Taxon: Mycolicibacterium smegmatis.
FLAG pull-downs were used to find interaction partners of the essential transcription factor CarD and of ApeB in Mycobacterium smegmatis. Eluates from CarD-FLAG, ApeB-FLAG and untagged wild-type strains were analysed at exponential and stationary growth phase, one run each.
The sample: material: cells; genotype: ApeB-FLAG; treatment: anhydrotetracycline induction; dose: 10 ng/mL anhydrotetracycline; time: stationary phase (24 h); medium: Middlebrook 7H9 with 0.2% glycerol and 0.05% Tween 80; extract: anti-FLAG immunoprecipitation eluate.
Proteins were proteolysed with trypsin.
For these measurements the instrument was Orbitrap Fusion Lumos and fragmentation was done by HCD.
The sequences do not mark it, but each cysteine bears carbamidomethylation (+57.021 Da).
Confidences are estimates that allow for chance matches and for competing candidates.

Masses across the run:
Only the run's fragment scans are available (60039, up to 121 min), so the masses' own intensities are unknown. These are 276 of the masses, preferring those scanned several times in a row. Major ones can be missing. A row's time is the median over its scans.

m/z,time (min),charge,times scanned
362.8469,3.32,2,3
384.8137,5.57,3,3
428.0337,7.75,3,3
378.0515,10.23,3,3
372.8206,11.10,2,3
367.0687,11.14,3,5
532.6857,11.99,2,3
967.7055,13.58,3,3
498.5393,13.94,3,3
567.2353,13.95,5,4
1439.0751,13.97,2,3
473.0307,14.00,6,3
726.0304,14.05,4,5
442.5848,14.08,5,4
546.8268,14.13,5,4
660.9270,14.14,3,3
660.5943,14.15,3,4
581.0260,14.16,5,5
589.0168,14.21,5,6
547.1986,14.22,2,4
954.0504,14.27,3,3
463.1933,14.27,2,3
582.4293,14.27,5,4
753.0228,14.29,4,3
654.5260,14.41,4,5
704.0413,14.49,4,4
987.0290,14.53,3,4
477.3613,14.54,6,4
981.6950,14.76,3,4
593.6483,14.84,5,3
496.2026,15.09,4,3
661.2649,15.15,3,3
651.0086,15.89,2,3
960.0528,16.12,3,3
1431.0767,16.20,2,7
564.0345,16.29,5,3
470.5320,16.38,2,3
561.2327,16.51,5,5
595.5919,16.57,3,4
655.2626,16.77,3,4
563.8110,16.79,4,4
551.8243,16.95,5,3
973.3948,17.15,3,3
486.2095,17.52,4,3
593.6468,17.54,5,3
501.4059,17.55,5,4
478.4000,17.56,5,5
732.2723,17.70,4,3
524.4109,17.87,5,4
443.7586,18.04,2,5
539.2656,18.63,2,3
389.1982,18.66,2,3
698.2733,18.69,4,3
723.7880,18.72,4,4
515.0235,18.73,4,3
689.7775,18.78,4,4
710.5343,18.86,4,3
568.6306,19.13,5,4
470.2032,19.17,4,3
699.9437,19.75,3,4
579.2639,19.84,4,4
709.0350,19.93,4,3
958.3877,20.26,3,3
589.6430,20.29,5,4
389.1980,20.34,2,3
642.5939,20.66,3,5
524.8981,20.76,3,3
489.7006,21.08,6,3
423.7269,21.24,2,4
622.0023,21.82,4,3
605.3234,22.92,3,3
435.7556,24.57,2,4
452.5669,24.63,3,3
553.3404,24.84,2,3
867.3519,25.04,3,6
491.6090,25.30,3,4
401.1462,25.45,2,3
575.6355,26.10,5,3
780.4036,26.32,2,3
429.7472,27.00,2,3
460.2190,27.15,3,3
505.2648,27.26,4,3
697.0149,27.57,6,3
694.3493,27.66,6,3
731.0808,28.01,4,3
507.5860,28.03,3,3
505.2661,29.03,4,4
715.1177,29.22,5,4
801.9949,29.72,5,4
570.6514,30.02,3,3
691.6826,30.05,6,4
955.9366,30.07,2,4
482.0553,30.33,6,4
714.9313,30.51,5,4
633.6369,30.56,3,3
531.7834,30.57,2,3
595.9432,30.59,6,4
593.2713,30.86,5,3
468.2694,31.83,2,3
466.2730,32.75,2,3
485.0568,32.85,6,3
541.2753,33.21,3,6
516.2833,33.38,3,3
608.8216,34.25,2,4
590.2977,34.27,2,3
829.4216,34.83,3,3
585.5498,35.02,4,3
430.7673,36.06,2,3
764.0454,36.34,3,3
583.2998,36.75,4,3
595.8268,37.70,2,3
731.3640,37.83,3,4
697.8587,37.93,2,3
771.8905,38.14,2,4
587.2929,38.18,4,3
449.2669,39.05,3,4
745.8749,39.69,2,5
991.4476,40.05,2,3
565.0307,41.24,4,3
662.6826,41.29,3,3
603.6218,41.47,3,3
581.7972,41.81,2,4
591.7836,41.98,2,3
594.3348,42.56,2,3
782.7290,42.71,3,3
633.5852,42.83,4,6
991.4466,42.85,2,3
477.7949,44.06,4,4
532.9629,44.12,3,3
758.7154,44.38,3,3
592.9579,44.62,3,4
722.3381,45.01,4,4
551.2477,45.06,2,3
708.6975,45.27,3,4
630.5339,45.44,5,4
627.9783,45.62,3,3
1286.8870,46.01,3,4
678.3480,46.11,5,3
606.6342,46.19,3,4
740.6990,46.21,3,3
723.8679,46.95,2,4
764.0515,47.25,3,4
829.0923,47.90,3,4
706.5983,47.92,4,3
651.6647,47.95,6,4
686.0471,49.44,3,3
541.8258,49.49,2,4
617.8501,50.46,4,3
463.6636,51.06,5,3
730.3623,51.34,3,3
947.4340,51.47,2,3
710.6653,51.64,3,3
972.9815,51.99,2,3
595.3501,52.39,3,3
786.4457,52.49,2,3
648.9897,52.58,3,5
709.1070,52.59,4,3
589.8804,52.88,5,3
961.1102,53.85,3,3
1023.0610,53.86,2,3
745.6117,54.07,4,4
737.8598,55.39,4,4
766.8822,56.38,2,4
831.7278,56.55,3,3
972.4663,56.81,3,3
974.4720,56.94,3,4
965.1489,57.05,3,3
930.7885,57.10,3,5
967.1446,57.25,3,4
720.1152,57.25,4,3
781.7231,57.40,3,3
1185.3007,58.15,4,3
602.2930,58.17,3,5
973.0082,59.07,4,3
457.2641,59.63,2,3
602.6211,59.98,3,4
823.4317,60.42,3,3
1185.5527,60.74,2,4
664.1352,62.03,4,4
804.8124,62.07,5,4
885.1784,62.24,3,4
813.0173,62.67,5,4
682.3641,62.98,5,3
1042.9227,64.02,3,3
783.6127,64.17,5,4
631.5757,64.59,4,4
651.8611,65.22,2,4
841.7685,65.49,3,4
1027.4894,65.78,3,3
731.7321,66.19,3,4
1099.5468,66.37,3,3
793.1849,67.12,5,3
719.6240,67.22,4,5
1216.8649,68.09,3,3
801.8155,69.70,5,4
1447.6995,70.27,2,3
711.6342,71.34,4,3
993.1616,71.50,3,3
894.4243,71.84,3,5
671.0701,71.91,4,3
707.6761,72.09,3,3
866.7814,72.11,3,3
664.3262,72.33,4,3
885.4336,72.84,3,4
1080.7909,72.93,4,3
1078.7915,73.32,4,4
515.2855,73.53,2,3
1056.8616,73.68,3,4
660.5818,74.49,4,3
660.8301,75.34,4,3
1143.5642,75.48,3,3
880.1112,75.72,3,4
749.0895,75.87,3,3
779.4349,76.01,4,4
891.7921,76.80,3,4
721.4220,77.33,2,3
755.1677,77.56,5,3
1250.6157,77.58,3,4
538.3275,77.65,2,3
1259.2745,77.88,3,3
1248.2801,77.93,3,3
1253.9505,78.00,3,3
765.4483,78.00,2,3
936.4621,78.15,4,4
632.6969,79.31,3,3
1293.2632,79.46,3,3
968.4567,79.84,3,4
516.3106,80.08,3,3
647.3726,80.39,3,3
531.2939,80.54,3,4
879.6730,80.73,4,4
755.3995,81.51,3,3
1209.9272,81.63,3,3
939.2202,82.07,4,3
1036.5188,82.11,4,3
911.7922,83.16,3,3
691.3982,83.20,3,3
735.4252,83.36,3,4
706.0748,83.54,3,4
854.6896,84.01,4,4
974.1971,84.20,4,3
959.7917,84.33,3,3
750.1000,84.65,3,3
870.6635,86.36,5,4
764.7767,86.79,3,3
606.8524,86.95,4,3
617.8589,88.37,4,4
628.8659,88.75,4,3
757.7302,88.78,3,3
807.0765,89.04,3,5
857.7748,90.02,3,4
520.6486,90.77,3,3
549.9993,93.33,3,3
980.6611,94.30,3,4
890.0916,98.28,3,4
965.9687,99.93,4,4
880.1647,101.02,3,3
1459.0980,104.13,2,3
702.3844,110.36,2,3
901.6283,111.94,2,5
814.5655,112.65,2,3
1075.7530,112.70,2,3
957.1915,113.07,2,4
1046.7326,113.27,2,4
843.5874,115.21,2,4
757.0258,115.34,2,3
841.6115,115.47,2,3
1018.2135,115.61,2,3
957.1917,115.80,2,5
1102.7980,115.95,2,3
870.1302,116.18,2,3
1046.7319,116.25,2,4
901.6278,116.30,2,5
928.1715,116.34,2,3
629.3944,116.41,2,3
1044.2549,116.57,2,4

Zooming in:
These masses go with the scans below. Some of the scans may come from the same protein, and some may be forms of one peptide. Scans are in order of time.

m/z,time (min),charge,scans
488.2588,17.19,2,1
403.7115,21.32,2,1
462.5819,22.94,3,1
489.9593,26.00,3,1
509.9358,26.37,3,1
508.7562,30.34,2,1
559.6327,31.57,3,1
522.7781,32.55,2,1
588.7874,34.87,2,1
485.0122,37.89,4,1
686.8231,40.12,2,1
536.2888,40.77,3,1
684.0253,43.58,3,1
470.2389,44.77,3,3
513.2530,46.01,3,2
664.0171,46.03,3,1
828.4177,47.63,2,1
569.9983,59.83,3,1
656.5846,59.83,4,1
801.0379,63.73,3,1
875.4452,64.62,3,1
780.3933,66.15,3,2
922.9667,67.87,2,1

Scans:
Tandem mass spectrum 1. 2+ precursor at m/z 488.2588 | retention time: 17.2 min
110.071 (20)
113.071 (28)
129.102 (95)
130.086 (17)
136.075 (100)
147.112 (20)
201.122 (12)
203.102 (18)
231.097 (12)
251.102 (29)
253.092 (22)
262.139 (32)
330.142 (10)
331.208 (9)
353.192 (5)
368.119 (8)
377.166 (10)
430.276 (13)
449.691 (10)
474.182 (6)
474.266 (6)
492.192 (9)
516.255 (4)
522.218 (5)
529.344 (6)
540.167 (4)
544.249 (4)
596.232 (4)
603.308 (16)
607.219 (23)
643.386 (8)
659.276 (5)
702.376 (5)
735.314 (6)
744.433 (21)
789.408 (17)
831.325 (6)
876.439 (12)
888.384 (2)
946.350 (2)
Sequences that fit:
- VSSVEEAVR [probable, 90%]
Source protein: Aldehyde dehydrogenase (MSMEG_0889, A0QQV4)
Interpreted peaks:
mz,ion
789.408,y7
603.308,y5
876.439,y8
474.266,y4
702.376,y6
Probable second peptide in the scan: TETNVVGVR/2 at m/z 487.77, with b2 231.097, y3 331.208, y4 430.276, y5 529.344, y6 643.386, y7 744.433

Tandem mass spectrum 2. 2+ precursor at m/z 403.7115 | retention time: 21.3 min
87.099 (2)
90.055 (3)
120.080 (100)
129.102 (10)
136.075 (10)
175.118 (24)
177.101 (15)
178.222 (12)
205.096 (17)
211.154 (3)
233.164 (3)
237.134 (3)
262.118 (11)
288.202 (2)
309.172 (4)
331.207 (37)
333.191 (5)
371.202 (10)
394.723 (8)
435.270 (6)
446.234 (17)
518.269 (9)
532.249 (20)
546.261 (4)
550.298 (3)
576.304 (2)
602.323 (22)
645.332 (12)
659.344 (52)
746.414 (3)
Sequences that fit:
- FGGVDGVR [secure, 99%]
Source protein: Aldehyde dehydrogenase (MSMEG_0889, A0QQV4)
Interpreted peaks:
mz,ion
120.080,imm. F
659.344,y7
331.207,y3
175.118,y1
602.323,y6
446.234,y4
205.096,b2
177.101,a2
262.118,b3

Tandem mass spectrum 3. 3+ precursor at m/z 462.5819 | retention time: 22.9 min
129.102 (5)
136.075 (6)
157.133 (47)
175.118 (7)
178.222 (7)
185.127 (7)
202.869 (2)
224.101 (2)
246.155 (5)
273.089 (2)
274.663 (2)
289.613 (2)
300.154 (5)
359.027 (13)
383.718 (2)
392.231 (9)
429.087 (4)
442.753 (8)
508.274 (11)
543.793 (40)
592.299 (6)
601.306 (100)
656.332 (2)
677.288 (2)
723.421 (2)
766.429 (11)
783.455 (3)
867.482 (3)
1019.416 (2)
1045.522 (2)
Sequences that fit:
- AIDAMTPIGRGQR [secure, 99%]
Source protein: ATP synthase subunit alpha (atpA, A0R202)
Interpreted peaks:
mz,ion
601.306,y11++
157.133,a2
543.793,y10++
766.429,y7-NH3
508.274,y9++
392.231,y7++
442.753,y8++
185.127,b2
175.118,y1
592.299,y11-H2O++
300.154,b3
783.455,y7
867.482,y8-NH3
383.718,y7-NH3++

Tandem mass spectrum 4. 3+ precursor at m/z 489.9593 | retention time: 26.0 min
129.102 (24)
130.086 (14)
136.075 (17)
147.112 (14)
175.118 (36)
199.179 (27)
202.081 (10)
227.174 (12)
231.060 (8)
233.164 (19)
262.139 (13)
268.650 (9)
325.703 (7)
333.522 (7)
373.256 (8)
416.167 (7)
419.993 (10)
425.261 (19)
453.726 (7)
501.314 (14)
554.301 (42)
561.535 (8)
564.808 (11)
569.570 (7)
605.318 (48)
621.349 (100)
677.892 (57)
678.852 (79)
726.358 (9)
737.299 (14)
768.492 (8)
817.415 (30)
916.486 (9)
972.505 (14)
Sequences that fit:
- ILLRPSGTEQVVR [secure, 99%]
Source protein: Phosphoglucosamine mutase (glmM, A0QSQ1)
Interpreted peaks:
mz,ion
621.349,y11++
677.892,y12++
175.118,y1
199.179,a2
972.505,y9
501.314,y4
227.174,b2
564.808,y10++
373.256,y3
Probable second peptide in the scan: LFVRGDEVELHR/3 at m/z 490.60, with y3 425.261, y4 554.301, b7 817.415, b8 916.486

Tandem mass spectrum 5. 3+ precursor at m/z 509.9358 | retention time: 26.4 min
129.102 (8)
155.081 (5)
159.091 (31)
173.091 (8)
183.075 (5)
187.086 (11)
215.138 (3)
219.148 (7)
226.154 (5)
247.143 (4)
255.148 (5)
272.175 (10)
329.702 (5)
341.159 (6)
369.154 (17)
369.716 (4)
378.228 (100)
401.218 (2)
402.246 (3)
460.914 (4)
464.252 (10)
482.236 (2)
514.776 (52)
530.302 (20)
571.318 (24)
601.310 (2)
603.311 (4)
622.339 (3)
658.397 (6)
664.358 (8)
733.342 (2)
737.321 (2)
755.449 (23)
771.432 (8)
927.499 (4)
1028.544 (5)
Sequences that fit:
- EAWLTGDPKQQVR [secure, 99%]
Source protein: ATP synthase subunit alpha (atpA, A0R202)
Interpreted peaks:
mz,ion
378.228,y6++
514.776,y9++
159.091,imm. W
571.318,y10++
755.449,y6
530.302,y4
369.154,b3-H2O
464.252,y8++
664.358,y11++
173.091,a2
658.397,y5
226.154,int(PK)
183.075,b2-H2O
329.702,y5++
1028.544,y9
927.499,y8
369.716,y6-NH3++
215.138,int(LT)
402.246,y3
401.218,int(WLT)
482.236,b4-H2O

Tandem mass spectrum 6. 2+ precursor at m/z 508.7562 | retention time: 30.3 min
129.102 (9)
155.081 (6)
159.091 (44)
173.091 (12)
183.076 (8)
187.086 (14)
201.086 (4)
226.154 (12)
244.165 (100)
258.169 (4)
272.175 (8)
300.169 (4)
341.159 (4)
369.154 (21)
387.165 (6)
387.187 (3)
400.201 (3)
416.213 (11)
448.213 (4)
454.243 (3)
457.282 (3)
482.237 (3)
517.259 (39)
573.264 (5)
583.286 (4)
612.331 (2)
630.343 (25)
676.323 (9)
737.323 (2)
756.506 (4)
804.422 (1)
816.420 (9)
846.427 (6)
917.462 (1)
Compared with scan 5, this peptide measures about 511.29 Da lighter. Shifted by that mass: that scan's y6 to 244.165 (y2 here), y8 to 416.213 (y4 here), y9 to 517.259 (y5 here).
Sequences that fit:
- EAWLTGDPK [secure, 99%]
Source protein: ATP synthase subunit alpha (atpA, A0R202)
Interpreted peaks:
mz,ion
244.165,y2
159.091,imm. W
517.259,y5
630.343,y6
369.154,b3-H2O
226.154,y2-H2O
173.091,a2
416.213,y4
816.420,y7
129.102,y1-H2O
272.175,int(WL-CO)
183.076,b2-H2O
387.165,b3
201.086,b2
300.169,int(WL)
583.286,b5-H2O
400.201,y7-NH3++
482.237,b4-H2O
387.187,int(LTGD)
612.331,y6-H2O

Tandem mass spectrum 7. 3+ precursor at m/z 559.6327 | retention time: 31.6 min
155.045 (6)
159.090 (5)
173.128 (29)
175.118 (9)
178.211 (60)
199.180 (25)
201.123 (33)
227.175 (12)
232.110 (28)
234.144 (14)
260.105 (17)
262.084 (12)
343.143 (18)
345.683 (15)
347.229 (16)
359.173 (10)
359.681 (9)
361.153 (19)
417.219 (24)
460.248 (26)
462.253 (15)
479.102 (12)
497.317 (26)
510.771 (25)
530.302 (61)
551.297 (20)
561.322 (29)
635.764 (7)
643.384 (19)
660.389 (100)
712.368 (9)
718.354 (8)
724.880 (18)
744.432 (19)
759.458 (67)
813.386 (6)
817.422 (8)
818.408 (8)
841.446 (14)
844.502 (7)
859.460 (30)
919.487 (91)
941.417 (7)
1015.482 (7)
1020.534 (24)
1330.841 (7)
Sequences that fit:
- TGKTAVCVDTILNQR with an M+1 precursor [secure, 99%]
Source protein: ATP synthase subunit alpha (atpA, A0R202)
Interpreted peaks:
mz,ion
530.302,y4
859.460,y7
417.219,y3
643.384,y5
744.432,y6
841.446,y7-H2O
359.173,int(VCV)
175.118,y1
359.681,b7++
718.354,b7
817.422,b8
1015.482,b10-H2O

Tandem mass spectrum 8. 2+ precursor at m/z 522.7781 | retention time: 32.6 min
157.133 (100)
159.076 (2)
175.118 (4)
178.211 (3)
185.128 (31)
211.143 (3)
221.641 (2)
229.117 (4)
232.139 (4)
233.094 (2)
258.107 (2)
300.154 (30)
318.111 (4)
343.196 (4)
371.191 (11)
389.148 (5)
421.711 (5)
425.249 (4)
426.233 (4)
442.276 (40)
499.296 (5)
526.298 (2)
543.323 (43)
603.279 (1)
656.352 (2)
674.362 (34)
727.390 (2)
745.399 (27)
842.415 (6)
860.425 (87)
Against scan 3, the neutral mass is about 341.18 Da lighter. The peaks in common include scan 3's b2, b3 and y1. Moved by the same mass: scan 3's y7 to 442.276 (y4 here).
Sequences that fit:
- AIDAMTPIGR [secure, 99%]
Source protein: ATP synthase subunit alpha (atpA, A0R202)
Interpreted peaks:
mz,ion
157.133,a2
860.425,y8
543.323,y5
442.276,y4
674.362,y6
185.128,b2
300.154,b3
745.399,y7
371.191,b4
842.415,y8-H2O
421.711,y8-H2O++
232.139,y2
318.111,int(DAM)
343.196,a4
425.249,y4-NH3
229.117,int(ID)
175.118,y1
211.143,int(PI)
727.390,y7-H2O
656.352,y6-H2O
233.094,int(MT)
526.298,y5-NH3
603.279,b6

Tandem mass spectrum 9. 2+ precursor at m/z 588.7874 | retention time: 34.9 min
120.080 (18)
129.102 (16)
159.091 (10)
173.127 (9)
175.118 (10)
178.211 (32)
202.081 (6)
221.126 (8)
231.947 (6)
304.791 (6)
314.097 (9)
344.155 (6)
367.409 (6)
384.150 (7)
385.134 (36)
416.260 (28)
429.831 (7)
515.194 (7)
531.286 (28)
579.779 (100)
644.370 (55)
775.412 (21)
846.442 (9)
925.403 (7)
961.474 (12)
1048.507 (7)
Sequences that fit:
- QSDAMLDGLAR [secure, 99%]
Source protein: Cyclase/dehydrase (MSMEI_1249, I7F808)
Interpreted peaks:
mz,ion
579.779,p-H2O++
644.370,y6
385.134,b4-NH3
531.286,y5
416.260,y4
775.412,y7
961.474,y9
175.118,y1
314.097,b3-NH3
846.442,y8
384.150,b4-H2O
1048.507,y10
515.194,b5-H2O

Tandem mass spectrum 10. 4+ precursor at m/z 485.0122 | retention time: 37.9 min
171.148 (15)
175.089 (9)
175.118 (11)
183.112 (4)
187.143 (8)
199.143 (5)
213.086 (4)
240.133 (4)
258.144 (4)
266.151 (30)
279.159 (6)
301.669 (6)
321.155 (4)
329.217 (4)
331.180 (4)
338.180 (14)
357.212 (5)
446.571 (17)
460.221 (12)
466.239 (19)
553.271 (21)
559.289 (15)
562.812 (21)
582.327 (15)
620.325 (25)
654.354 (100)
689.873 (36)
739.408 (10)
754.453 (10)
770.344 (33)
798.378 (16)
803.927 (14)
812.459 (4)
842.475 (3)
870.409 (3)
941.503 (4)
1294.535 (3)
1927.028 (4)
Sequences that fit:
- AMKEVAGSLRLDLSQYR [secure, 99%]
Source protein: ATP synthase subunit alpha (atpA, A0R202)
Interpreted peaks:
mz,ion
654.354,y11++
689.873,y12++
553.271,y4
466.239,y3
559.289,b5
582.327,y9++
803.927,y14++
338.180,y2
460.221,b4
175.118,y1
739.408,y13++
175.089,a2
357.212,int(KEV)
331.180,b3
258.144,int(KE)
321.155,y2-NH3
240.133,int(KE-H2O)

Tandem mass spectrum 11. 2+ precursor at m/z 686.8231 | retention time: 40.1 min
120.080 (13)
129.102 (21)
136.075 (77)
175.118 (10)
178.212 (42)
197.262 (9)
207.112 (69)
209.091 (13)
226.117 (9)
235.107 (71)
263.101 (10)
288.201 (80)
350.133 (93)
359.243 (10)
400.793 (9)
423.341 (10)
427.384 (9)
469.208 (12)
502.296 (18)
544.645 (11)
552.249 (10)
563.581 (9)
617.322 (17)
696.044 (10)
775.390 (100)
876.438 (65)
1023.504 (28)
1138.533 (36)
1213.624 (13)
Sequences that fit:
- YADFTSADVDIR [secure, 99%]
Source protein: DUF1707 domain-containing protein (MSMEG_5505, A0R3K5)
Interpreted peaks:
mz,ion
775.390,y7
350.133,b3
288.201,y2
136.075,imm. Y
235.107,b2
207.112,a2
876.438,y8
1138.533,y10
1023.504,y9
502.296,y4
617.322,y5
120.080,imm. F
175.118,y1
263.101,int(DF)

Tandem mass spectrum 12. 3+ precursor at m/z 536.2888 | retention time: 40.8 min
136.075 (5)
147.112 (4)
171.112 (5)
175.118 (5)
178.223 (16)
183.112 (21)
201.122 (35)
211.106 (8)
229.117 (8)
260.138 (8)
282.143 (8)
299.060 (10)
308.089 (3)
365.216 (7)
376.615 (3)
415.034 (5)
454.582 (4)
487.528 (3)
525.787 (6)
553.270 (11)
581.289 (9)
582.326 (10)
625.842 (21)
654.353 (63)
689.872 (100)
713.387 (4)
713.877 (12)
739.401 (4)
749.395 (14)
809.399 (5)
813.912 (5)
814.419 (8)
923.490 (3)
Compared with scan 10, the neutral mass is about 330.18 Da lighter. Shared peaks include that scan's y1, y4, y9++, y11++, y12++ and y13++. Shifted by that mass: scan 10's b5 to 229.117 (b2 here).
Sequences that fit:
- EVAGSLRLDLSQYR [secure, 99%]
Source protein: ATP synthase subunit alpha (atpA, A0R202)
Interpreted peaks:
mz,ion
689.872,y12++
654.353,y11++
201.122,a2
625.842,y10++
553.270,y4
582.326,y9++
229.117,b2
211.106,b2-H2O
282.143,b3-H2O
525.787,y8++
171.112,int(VA)
136.075,imm. Y
175.118,y1
739.401,y13++
713.387,b7
923.490,b9-H2O

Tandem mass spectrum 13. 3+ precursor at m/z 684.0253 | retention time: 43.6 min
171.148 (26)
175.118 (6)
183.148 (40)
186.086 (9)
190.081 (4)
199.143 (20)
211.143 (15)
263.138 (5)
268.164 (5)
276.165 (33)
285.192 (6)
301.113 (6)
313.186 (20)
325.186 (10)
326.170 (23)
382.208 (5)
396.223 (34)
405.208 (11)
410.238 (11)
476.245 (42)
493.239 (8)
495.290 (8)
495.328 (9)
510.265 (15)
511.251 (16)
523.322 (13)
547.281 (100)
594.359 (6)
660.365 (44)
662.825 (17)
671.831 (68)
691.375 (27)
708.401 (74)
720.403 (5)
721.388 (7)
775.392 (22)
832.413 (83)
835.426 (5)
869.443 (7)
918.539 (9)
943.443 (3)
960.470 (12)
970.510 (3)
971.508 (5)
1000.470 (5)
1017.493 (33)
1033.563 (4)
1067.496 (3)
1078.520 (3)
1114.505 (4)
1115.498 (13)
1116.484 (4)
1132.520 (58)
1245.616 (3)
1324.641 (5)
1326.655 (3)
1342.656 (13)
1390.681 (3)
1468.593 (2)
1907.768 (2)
Sequences that fit:
- VVNPLGQPIDGQGDIAAETR [secure, 99%]
Source protein: ATP synthase subunit alpha (atpA, A0R202)
Interpreted peaks:
mz,ion
547.281,y5
832.413,y8
708.401,b7
671.831,y13++
1132.520,y11
660.365,y6
476.245,y4
183.148,int(PL-CO)
396.223,int(PLGQ)
1017.493,y10
276.165,y2
691.375,b7-NH3
171.148,a2
326.170,int(PID)
775.392,y7
313.186,b3
199.143,b2
662.825,y13-H2O++
511.251,int(PIDGQ)
211.143,int(PL)
1342.656,y13
1115.498,y11-NH3
523.322,b5
960.470,y9
405.208,y3
410.238,b4
325.186,int(NPL)
186.086,int(GQ)
495.328,a5
918.539,b9
869.443,y17++
301.113,int(DGQ)
285.192,a3
175.118,y1
1000.470,y10-NH3
268.164,int(PLG)
382.208,int(NPLG)
1324.641,y13-H2O
1114.505,y11-H2O
1033.563,b10
943.443,y9-NH3
1390.681,b14

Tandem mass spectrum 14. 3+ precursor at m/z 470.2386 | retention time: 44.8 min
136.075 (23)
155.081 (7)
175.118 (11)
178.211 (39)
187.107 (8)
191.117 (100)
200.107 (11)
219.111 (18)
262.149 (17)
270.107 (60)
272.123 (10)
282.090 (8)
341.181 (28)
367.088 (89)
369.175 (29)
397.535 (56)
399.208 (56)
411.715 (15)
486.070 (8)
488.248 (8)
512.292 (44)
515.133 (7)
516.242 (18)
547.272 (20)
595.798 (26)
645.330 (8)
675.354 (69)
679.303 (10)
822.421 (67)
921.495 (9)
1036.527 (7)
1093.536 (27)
Sequences that fit:
- AFPGDVFYLHSR [secure, 99%]
Source protein: ATP synthase subunit alpha (atpA, A0R202)
Interpreted peaks:
mz,ion
191.117,a2
675.354,y5
822.421,y6
270.107,int(PGD)
399.208,y3
397.535,y10+++
512.292,y4
369.175,int(PGDV)
1093.536,y9
595.798,y10++
136.075,imm. Y
547.272,y9++
516.242,int(PGDVF)
219.111,b2
262.149,y2
411.715,y6++
200.107,y3++
175.118,y1
679.303,int(PGDVFY)
272.123,int(GDV)
921.495,y7
155.081,int(PG)

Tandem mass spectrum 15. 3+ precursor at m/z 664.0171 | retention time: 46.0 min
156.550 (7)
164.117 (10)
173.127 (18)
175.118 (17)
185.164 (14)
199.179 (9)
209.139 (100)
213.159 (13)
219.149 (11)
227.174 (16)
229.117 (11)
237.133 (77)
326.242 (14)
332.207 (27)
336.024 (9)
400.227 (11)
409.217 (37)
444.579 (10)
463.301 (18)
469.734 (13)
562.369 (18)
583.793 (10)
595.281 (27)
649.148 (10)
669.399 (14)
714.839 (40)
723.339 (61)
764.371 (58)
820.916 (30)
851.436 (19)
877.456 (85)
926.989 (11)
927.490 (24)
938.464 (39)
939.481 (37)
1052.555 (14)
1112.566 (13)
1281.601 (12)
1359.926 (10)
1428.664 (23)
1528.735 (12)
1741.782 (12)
Sequences that fit:
- HVLIVFDDLSKQADAYR [secure, 99%]
Source protein: ATP synthase subunit alpha (atpA, A0R202)
Interpreted peaks:
mz,ion
209.139,a2
877.456,y15++
237.133,b2
723.339,y6
764.371,y13++
714.839,y12++
938.464,y8
939.481,b8
409.217,y3
820.916,y14++
595.281,y5
332.207,b3-H2O
927.490,y16++ isotope
1428.664,y12
851.436,y7
562.369,b5
463.301,b4
175.118,y1
227.174,int(LI)
326.242,int(VLI)
185.164,int(VL-CO)
213.159,int(VL)
469.734,y8++
1281.601,y11
229.117,int(DL)
926.989,y16++
583.793,y10++
199.179,int(LI-CO)

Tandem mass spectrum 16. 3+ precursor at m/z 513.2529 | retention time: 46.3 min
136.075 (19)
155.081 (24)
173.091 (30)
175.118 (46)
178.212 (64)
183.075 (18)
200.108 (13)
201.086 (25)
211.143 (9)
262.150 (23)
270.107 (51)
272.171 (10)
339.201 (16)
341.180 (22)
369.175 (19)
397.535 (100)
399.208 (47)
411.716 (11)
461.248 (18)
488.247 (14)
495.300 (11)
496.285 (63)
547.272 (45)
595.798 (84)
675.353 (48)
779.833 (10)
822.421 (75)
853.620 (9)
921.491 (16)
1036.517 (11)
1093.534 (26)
Against scan 14, this peptide measures about 129.04 Da heavier. Recurring here: that scan's y5, y6, y6++, y7, y9, y9++, y10++ and y10+++.
Sequences that fit:
- EAFPGDVFYLHSR [secure, 99%]
Source protein: ATP synthase subunit alpha (atpA, A0R202)
Interpreted peaks:
mz,ion
397.535,y10+++
595.798,y10++
822.421,y6
270.107,int(PGD)
675.353,y5
399.208,y3
175.118,y1
547.272,y9++
173.091,a2
1093.534,y9
201.086,b2
155.081,int(PG)
262.150,y2
136.075,imm. Y
369.175,int(PGDV)
461.248,y7++
183.075,b2-H2O
921.491,y7
200.108,y3++
411.716,y6++
1036.517,y8

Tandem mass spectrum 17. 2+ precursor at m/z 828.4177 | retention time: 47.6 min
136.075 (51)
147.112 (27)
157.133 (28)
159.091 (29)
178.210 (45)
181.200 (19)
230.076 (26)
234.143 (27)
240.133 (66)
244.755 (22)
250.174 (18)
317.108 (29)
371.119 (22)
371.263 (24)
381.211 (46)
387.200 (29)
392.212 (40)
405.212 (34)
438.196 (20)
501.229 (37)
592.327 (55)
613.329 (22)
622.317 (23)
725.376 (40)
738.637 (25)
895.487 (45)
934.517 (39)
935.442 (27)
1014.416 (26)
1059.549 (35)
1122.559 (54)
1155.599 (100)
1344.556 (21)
Sequences that fit:
- LANDSPYGLSASVFSK [probable, 90%]
Source protein: Aldehyde dehydrogenase (MSMEG_0889, A0QQV4)
Interpreted peaks:
mz,ion
1155.599,y11
136.075,imm. Y
381.211,y3
895.487,y9
725.376,y7
501.229,b5
405.212,int(ASVF)
317.108,int(NDS)
157.133,a2
234.143,y2
147.112,y1

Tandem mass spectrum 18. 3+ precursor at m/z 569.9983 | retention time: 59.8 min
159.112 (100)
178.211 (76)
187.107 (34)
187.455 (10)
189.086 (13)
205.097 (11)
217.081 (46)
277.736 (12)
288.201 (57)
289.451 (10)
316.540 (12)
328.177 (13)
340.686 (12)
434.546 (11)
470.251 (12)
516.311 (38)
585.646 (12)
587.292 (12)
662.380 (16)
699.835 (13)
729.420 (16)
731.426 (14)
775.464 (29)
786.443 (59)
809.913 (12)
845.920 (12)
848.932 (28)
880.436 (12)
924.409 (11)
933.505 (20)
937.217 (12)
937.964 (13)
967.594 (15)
Sequences that fit:
- KLTTFALFGGGVIDLR [probable, 90%]
Source protein: DUF1707 domain-containing protein (MSMEG_5505, A0R3K5)
Interpreted peaks:
mz,ion
786.443,y8
288.201,y2
516.311,y4
775.464,b7
933.505,y9
662.380,b6
729.420,y7

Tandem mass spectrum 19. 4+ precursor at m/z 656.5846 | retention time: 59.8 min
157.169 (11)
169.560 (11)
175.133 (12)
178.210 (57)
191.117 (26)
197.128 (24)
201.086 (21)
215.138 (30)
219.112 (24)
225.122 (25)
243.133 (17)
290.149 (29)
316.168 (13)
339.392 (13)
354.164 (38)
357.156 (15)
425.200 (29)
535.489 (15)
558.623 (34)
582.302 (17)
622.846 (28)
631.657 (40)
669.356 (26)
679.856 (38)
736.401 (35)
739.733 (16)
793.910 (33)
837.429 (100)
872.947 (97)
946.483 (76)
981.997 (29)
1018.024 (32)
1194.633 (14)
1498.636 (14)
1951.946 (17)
Sequences that fit:
- ELEAFAAFASDLDAASKAQLDRGAR [probable, 90%]
Source protein: ATP synthase subunit alpha (atpA, A0R202)
Interpreted peaks:
mz,ion
837.429,y16++
872.947,y17++
946.483,y18++
354.164,b3-H2O
679.856,y13++
736.401,y14++
558.623,y16+++
793.910,y15++
215.138,a2
290.149,int(AFA)
425.200,b4-H2O
981.997,y19++
191.117,int(AF-CO)
225.122,b2-H2O
219.112,int(AF)
201.086,int(EA)
243.133,b2
582.302,y17+++

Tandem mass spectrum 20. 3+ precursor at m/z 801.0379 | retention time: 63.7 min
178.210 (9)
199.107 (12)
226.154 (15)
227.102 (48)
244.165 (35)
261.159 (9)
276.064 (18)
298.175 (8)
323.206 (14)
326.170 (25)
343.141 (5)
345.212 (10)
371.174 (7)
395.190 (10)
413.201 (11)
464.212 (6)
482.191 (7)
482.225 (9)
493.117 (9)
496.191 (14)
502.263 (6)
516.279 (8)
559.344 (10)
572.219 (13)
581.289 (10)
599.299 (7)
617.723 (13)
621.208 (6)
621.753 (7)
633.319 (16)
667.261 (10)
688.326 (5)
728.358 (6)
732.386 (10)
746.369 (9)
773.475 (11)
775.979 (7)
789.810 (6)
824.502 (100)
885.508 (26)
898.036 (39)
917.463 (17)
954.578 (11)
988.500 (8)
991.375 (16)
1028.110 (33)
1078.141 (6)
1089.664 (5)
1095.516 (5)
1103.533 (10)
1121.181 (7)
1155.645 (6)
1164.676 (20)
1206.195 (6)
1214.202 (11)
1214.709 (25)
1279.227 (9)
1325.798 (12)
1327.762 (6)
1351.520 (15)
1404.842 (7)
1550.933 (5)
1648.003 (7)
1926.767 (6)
Sequences that fit:
- MGAGEGYDFGSLIDAGQVDITER [uncertain, 60%]
Source protein: Aldehyde dehydrogenase (MSMEG_0889, A0QQV4), if the peptide is right
Interpreted peaks:
mz,ion
917.463,y8
633.319,y5
732.386,y6
1103.533,y10
988.500,y9
Probable second peptide in the scan: DCGCKPCICTVPEVSSVFIFPPKPKDVLTITLTPK/5 at m/z 801.61, with y2 244.165, b2 276.064, y3 345.212, b4 493.117, y5 559.344, b5 621.208, y7 773.475, b8 991.375, y12 1325.798, b11 1351.520, y15 1648.003

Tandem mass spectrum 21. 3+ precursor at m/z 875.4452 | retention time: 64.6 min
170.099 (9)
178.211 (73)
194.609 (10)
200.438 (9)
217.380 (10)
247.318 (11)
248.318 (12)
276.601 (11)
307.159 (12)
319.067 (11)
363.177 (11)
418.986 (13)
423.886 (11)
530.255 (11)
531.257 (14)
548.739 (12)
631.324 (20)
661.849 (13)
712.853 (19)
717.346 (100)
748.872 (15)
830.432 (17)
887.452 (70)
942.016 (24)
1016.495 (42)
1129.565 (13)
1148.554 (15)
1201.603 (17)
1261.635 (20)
Sequences that fit:
- ITEYREPSTLAYAIEGLPAWMGR [probable, 90%]
Source protein: Cyclase/dehydrase (MSMEI_1249, I7F808)
Interpreted peaks:
mz,ion
717.346,y6
887.452,y8
1016.495,y9
1261.635,b11
631.324,b11++
712.853,b12++
830.432,y7
1129.565,y10
530.255,b9-H2O++
363.177,y3

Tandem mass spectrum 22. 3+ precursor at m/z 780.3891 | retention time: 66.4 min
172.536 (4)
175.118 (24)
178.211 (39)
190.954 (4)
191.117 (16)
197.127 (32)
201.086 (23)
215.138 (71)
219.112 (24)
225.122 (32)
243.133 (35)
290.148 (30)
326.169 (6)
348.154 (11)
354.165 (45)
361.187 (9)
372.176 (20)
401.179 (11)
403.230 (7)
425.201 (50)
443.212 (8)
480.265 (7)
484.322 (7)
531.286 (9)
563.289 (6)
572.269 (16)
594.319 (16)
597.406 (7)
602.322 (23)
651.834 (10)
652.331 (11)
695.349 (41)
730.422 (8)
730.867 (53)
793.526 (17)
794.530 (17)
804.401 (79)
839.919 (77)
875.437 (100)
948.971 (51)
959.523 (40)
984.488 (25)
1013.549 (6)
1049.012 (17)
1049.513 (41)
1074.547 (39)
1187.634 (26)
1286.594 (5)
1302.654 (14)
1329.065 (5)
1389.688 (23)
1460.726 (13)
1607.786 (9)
Relative to scan 19, this peptide measures about 284.16 Da lighter. Recurring here: that scan's b2. Shifted by that mass, divided by the ion's charge: scan 19's y14++ to 594.319 (y11++ here), y15++ to 651.834 (y12++ here), y16++ to 695.349 (y13++ here), y17++ to 730.867 (y14++ here), y18++ to 804.401 (y15++ here).
Sequences that fit:
- ELEAFAAFASDLDAASKAQLDR [secure, 99%]
Source protein: ATP synthase subunit alpha (atpA, A0R202)
Interpreted peaks:
mz,ion
875.437,y17++
804.401,y15++
839.919,y16++
215.138,a2
730.867,y14++
948.971,y18++
425.201,b4-H2O
354.165,b3-H2O
695.349,y13++
1049.513,y20++ isotope
959.523,y9
1074.547,y10
243.133,b2
225.122,b2-H2O
290.148,y2
1187.634,y11
984.488,y19++
175.118,y1
219.112,int(AF)
201.086,int(EA)
602.322,y5
1389.688,y13
372.176,b3
1049.012,y20++
191.117,int(AF-CO)
572.269,b5-H2O
594.319,y11++
1302.654,y12
1460.726,y14
652.331,y12++ isotope
348.154,int(EAF)
651.834,y12++
531.286,y4
361.187,int(AFAA)
1607.786,y15
730.422,y6
443.212,b4
403.230,y3
480.265,y9++

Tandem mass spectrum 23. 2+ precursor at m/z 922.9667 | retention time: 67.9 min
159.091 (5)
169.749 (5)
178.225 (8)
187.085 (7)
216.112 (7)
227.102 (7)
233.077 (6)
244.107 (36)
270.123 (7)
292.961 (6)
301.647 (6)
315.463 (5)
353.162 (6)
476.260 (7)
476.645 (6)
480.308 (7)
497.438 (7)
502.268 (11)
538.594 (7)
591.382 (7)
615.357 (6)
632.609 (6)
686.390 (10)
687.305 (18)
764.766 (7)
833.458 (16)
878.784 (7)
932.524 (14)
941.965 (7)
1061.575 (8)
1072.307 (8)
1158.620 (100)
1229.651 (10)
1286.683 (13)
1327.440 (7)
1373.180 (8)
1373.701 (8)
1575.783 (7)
Sequences that fit:
- GWLDSGAPEVFALAQGAR [secure, 99%]
Source protein: Aldehyde dehydrogenase (MSMEG_0889, A0QQV4)
Interpreted peaks:
mz,ion
1158.620,y11
244.107,b2
687.305,b7
833.458,y8
932.524,y9
1286.683,y13
502.268,y5
686.390,y7
1229.651,y12
1373.701,y14
1061.575,y10
216.112,a2
227.102,int(PE)
615.357,y6
159.091,imm. W

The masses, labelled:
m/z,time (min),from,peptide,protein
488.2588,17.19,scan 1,VSSVEEAVR,Aldehyde dehydrogenase (A0QQV4)
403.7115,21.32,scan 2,FGGVDGVR,Aldehyde dehydrogenase (A0QQV4)
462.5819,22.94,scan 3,AIDAMTPIGRGQR,atpA
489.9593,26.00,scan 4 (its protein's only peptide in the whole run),ILLRPSGTEQVVR,glmM (rests on one peptide)
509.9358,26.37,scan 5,EAWLTGDPKQQVR,atpA
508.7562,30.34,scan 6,EAWLTGDPK,atpA
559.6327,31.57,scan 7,TGKTAVCVDTILNQR with an M+1 precursor,atpA
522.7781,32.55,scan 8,AIDAMTPIGR,atpA
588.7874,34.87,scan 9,QSDAMLDGLAR,Cyclase/dehydrase (I7F808)
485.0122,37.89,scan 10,AMKEVAGSLRLDLSQYR,atpA
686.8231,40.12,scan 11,YADFTSADVDIR,DUF1707 domain-containing protein (A0R3K5)
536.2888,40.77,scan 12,EVAGSLRLDLSQYR,atpA
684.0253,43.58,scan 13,VVNPLGQPIDGQGDIAAETR,atpA
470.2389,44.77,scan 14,AFPGDVFYLHSR,atpA
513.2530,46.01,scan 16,EAFPGDVFYLHSR,atpA
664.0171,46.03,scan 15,HVLIVFDDLSKQADAYR,atpA
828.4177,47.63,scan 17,LANDSPYGLSASVFSK,Aldehyde dehydrogenase (A0QQV4)
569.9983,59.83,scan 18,KLTTFALFGGGVIDLR,DUF1707 domain-containing protein (A0R3K5)
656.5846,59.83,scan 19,ELEAFAAFASDLDAASKAQLDRGAR,atpA
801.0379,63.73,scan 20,MGAGEGYDFGSLIDAGQVDITER (uncertain),"Aldehyde dehydrogenase (A0QQV4), if the peptide is right"
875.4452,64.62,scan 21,ITEYREPSTLAYAIEGLPAWMGR,Cyclase/dehydrase (I7F808)
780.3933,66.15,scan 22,ELEAFAAFASDLDAASKAQLDR,atpA
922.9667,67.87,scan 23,GWLDSGAPEVFALAQGAR,Aldehyde dehydrogenase (A0QQV4)

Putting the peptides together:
- Scans 1, 2, 17 and 23: 4 peptides of Aldehyde dehydrogenase (MSMEG_0889, A0QQV4). These scans cover residues 188-205, 384-408 and 453-460 of its 509 residues. Scan 20 may belong here too.
- Scans 3, 5, 6, 7, 8, 10, 12, 13, 14, 15, 16, 19 and 22: 13 peptides of ATP synthase subunit alpha (atpA, A0R202). These scans cover residues 110-129, 155-167, 176-203, 266-282, 295-307 and 385-426 of its 548 residues.
- Scans 9 and 21: 2 peptides of Cyclase/dehydrase (MSMEI_1249, I7F808). These scans cover residues 69-91 and 134-144 of its 150 residues.
- Scans 11 and 18: 2 peptides of DUF1707 domain-containing protein (MSMEG_5505, A0R3K5). These scans cover residues 99-126 of its 194 residues.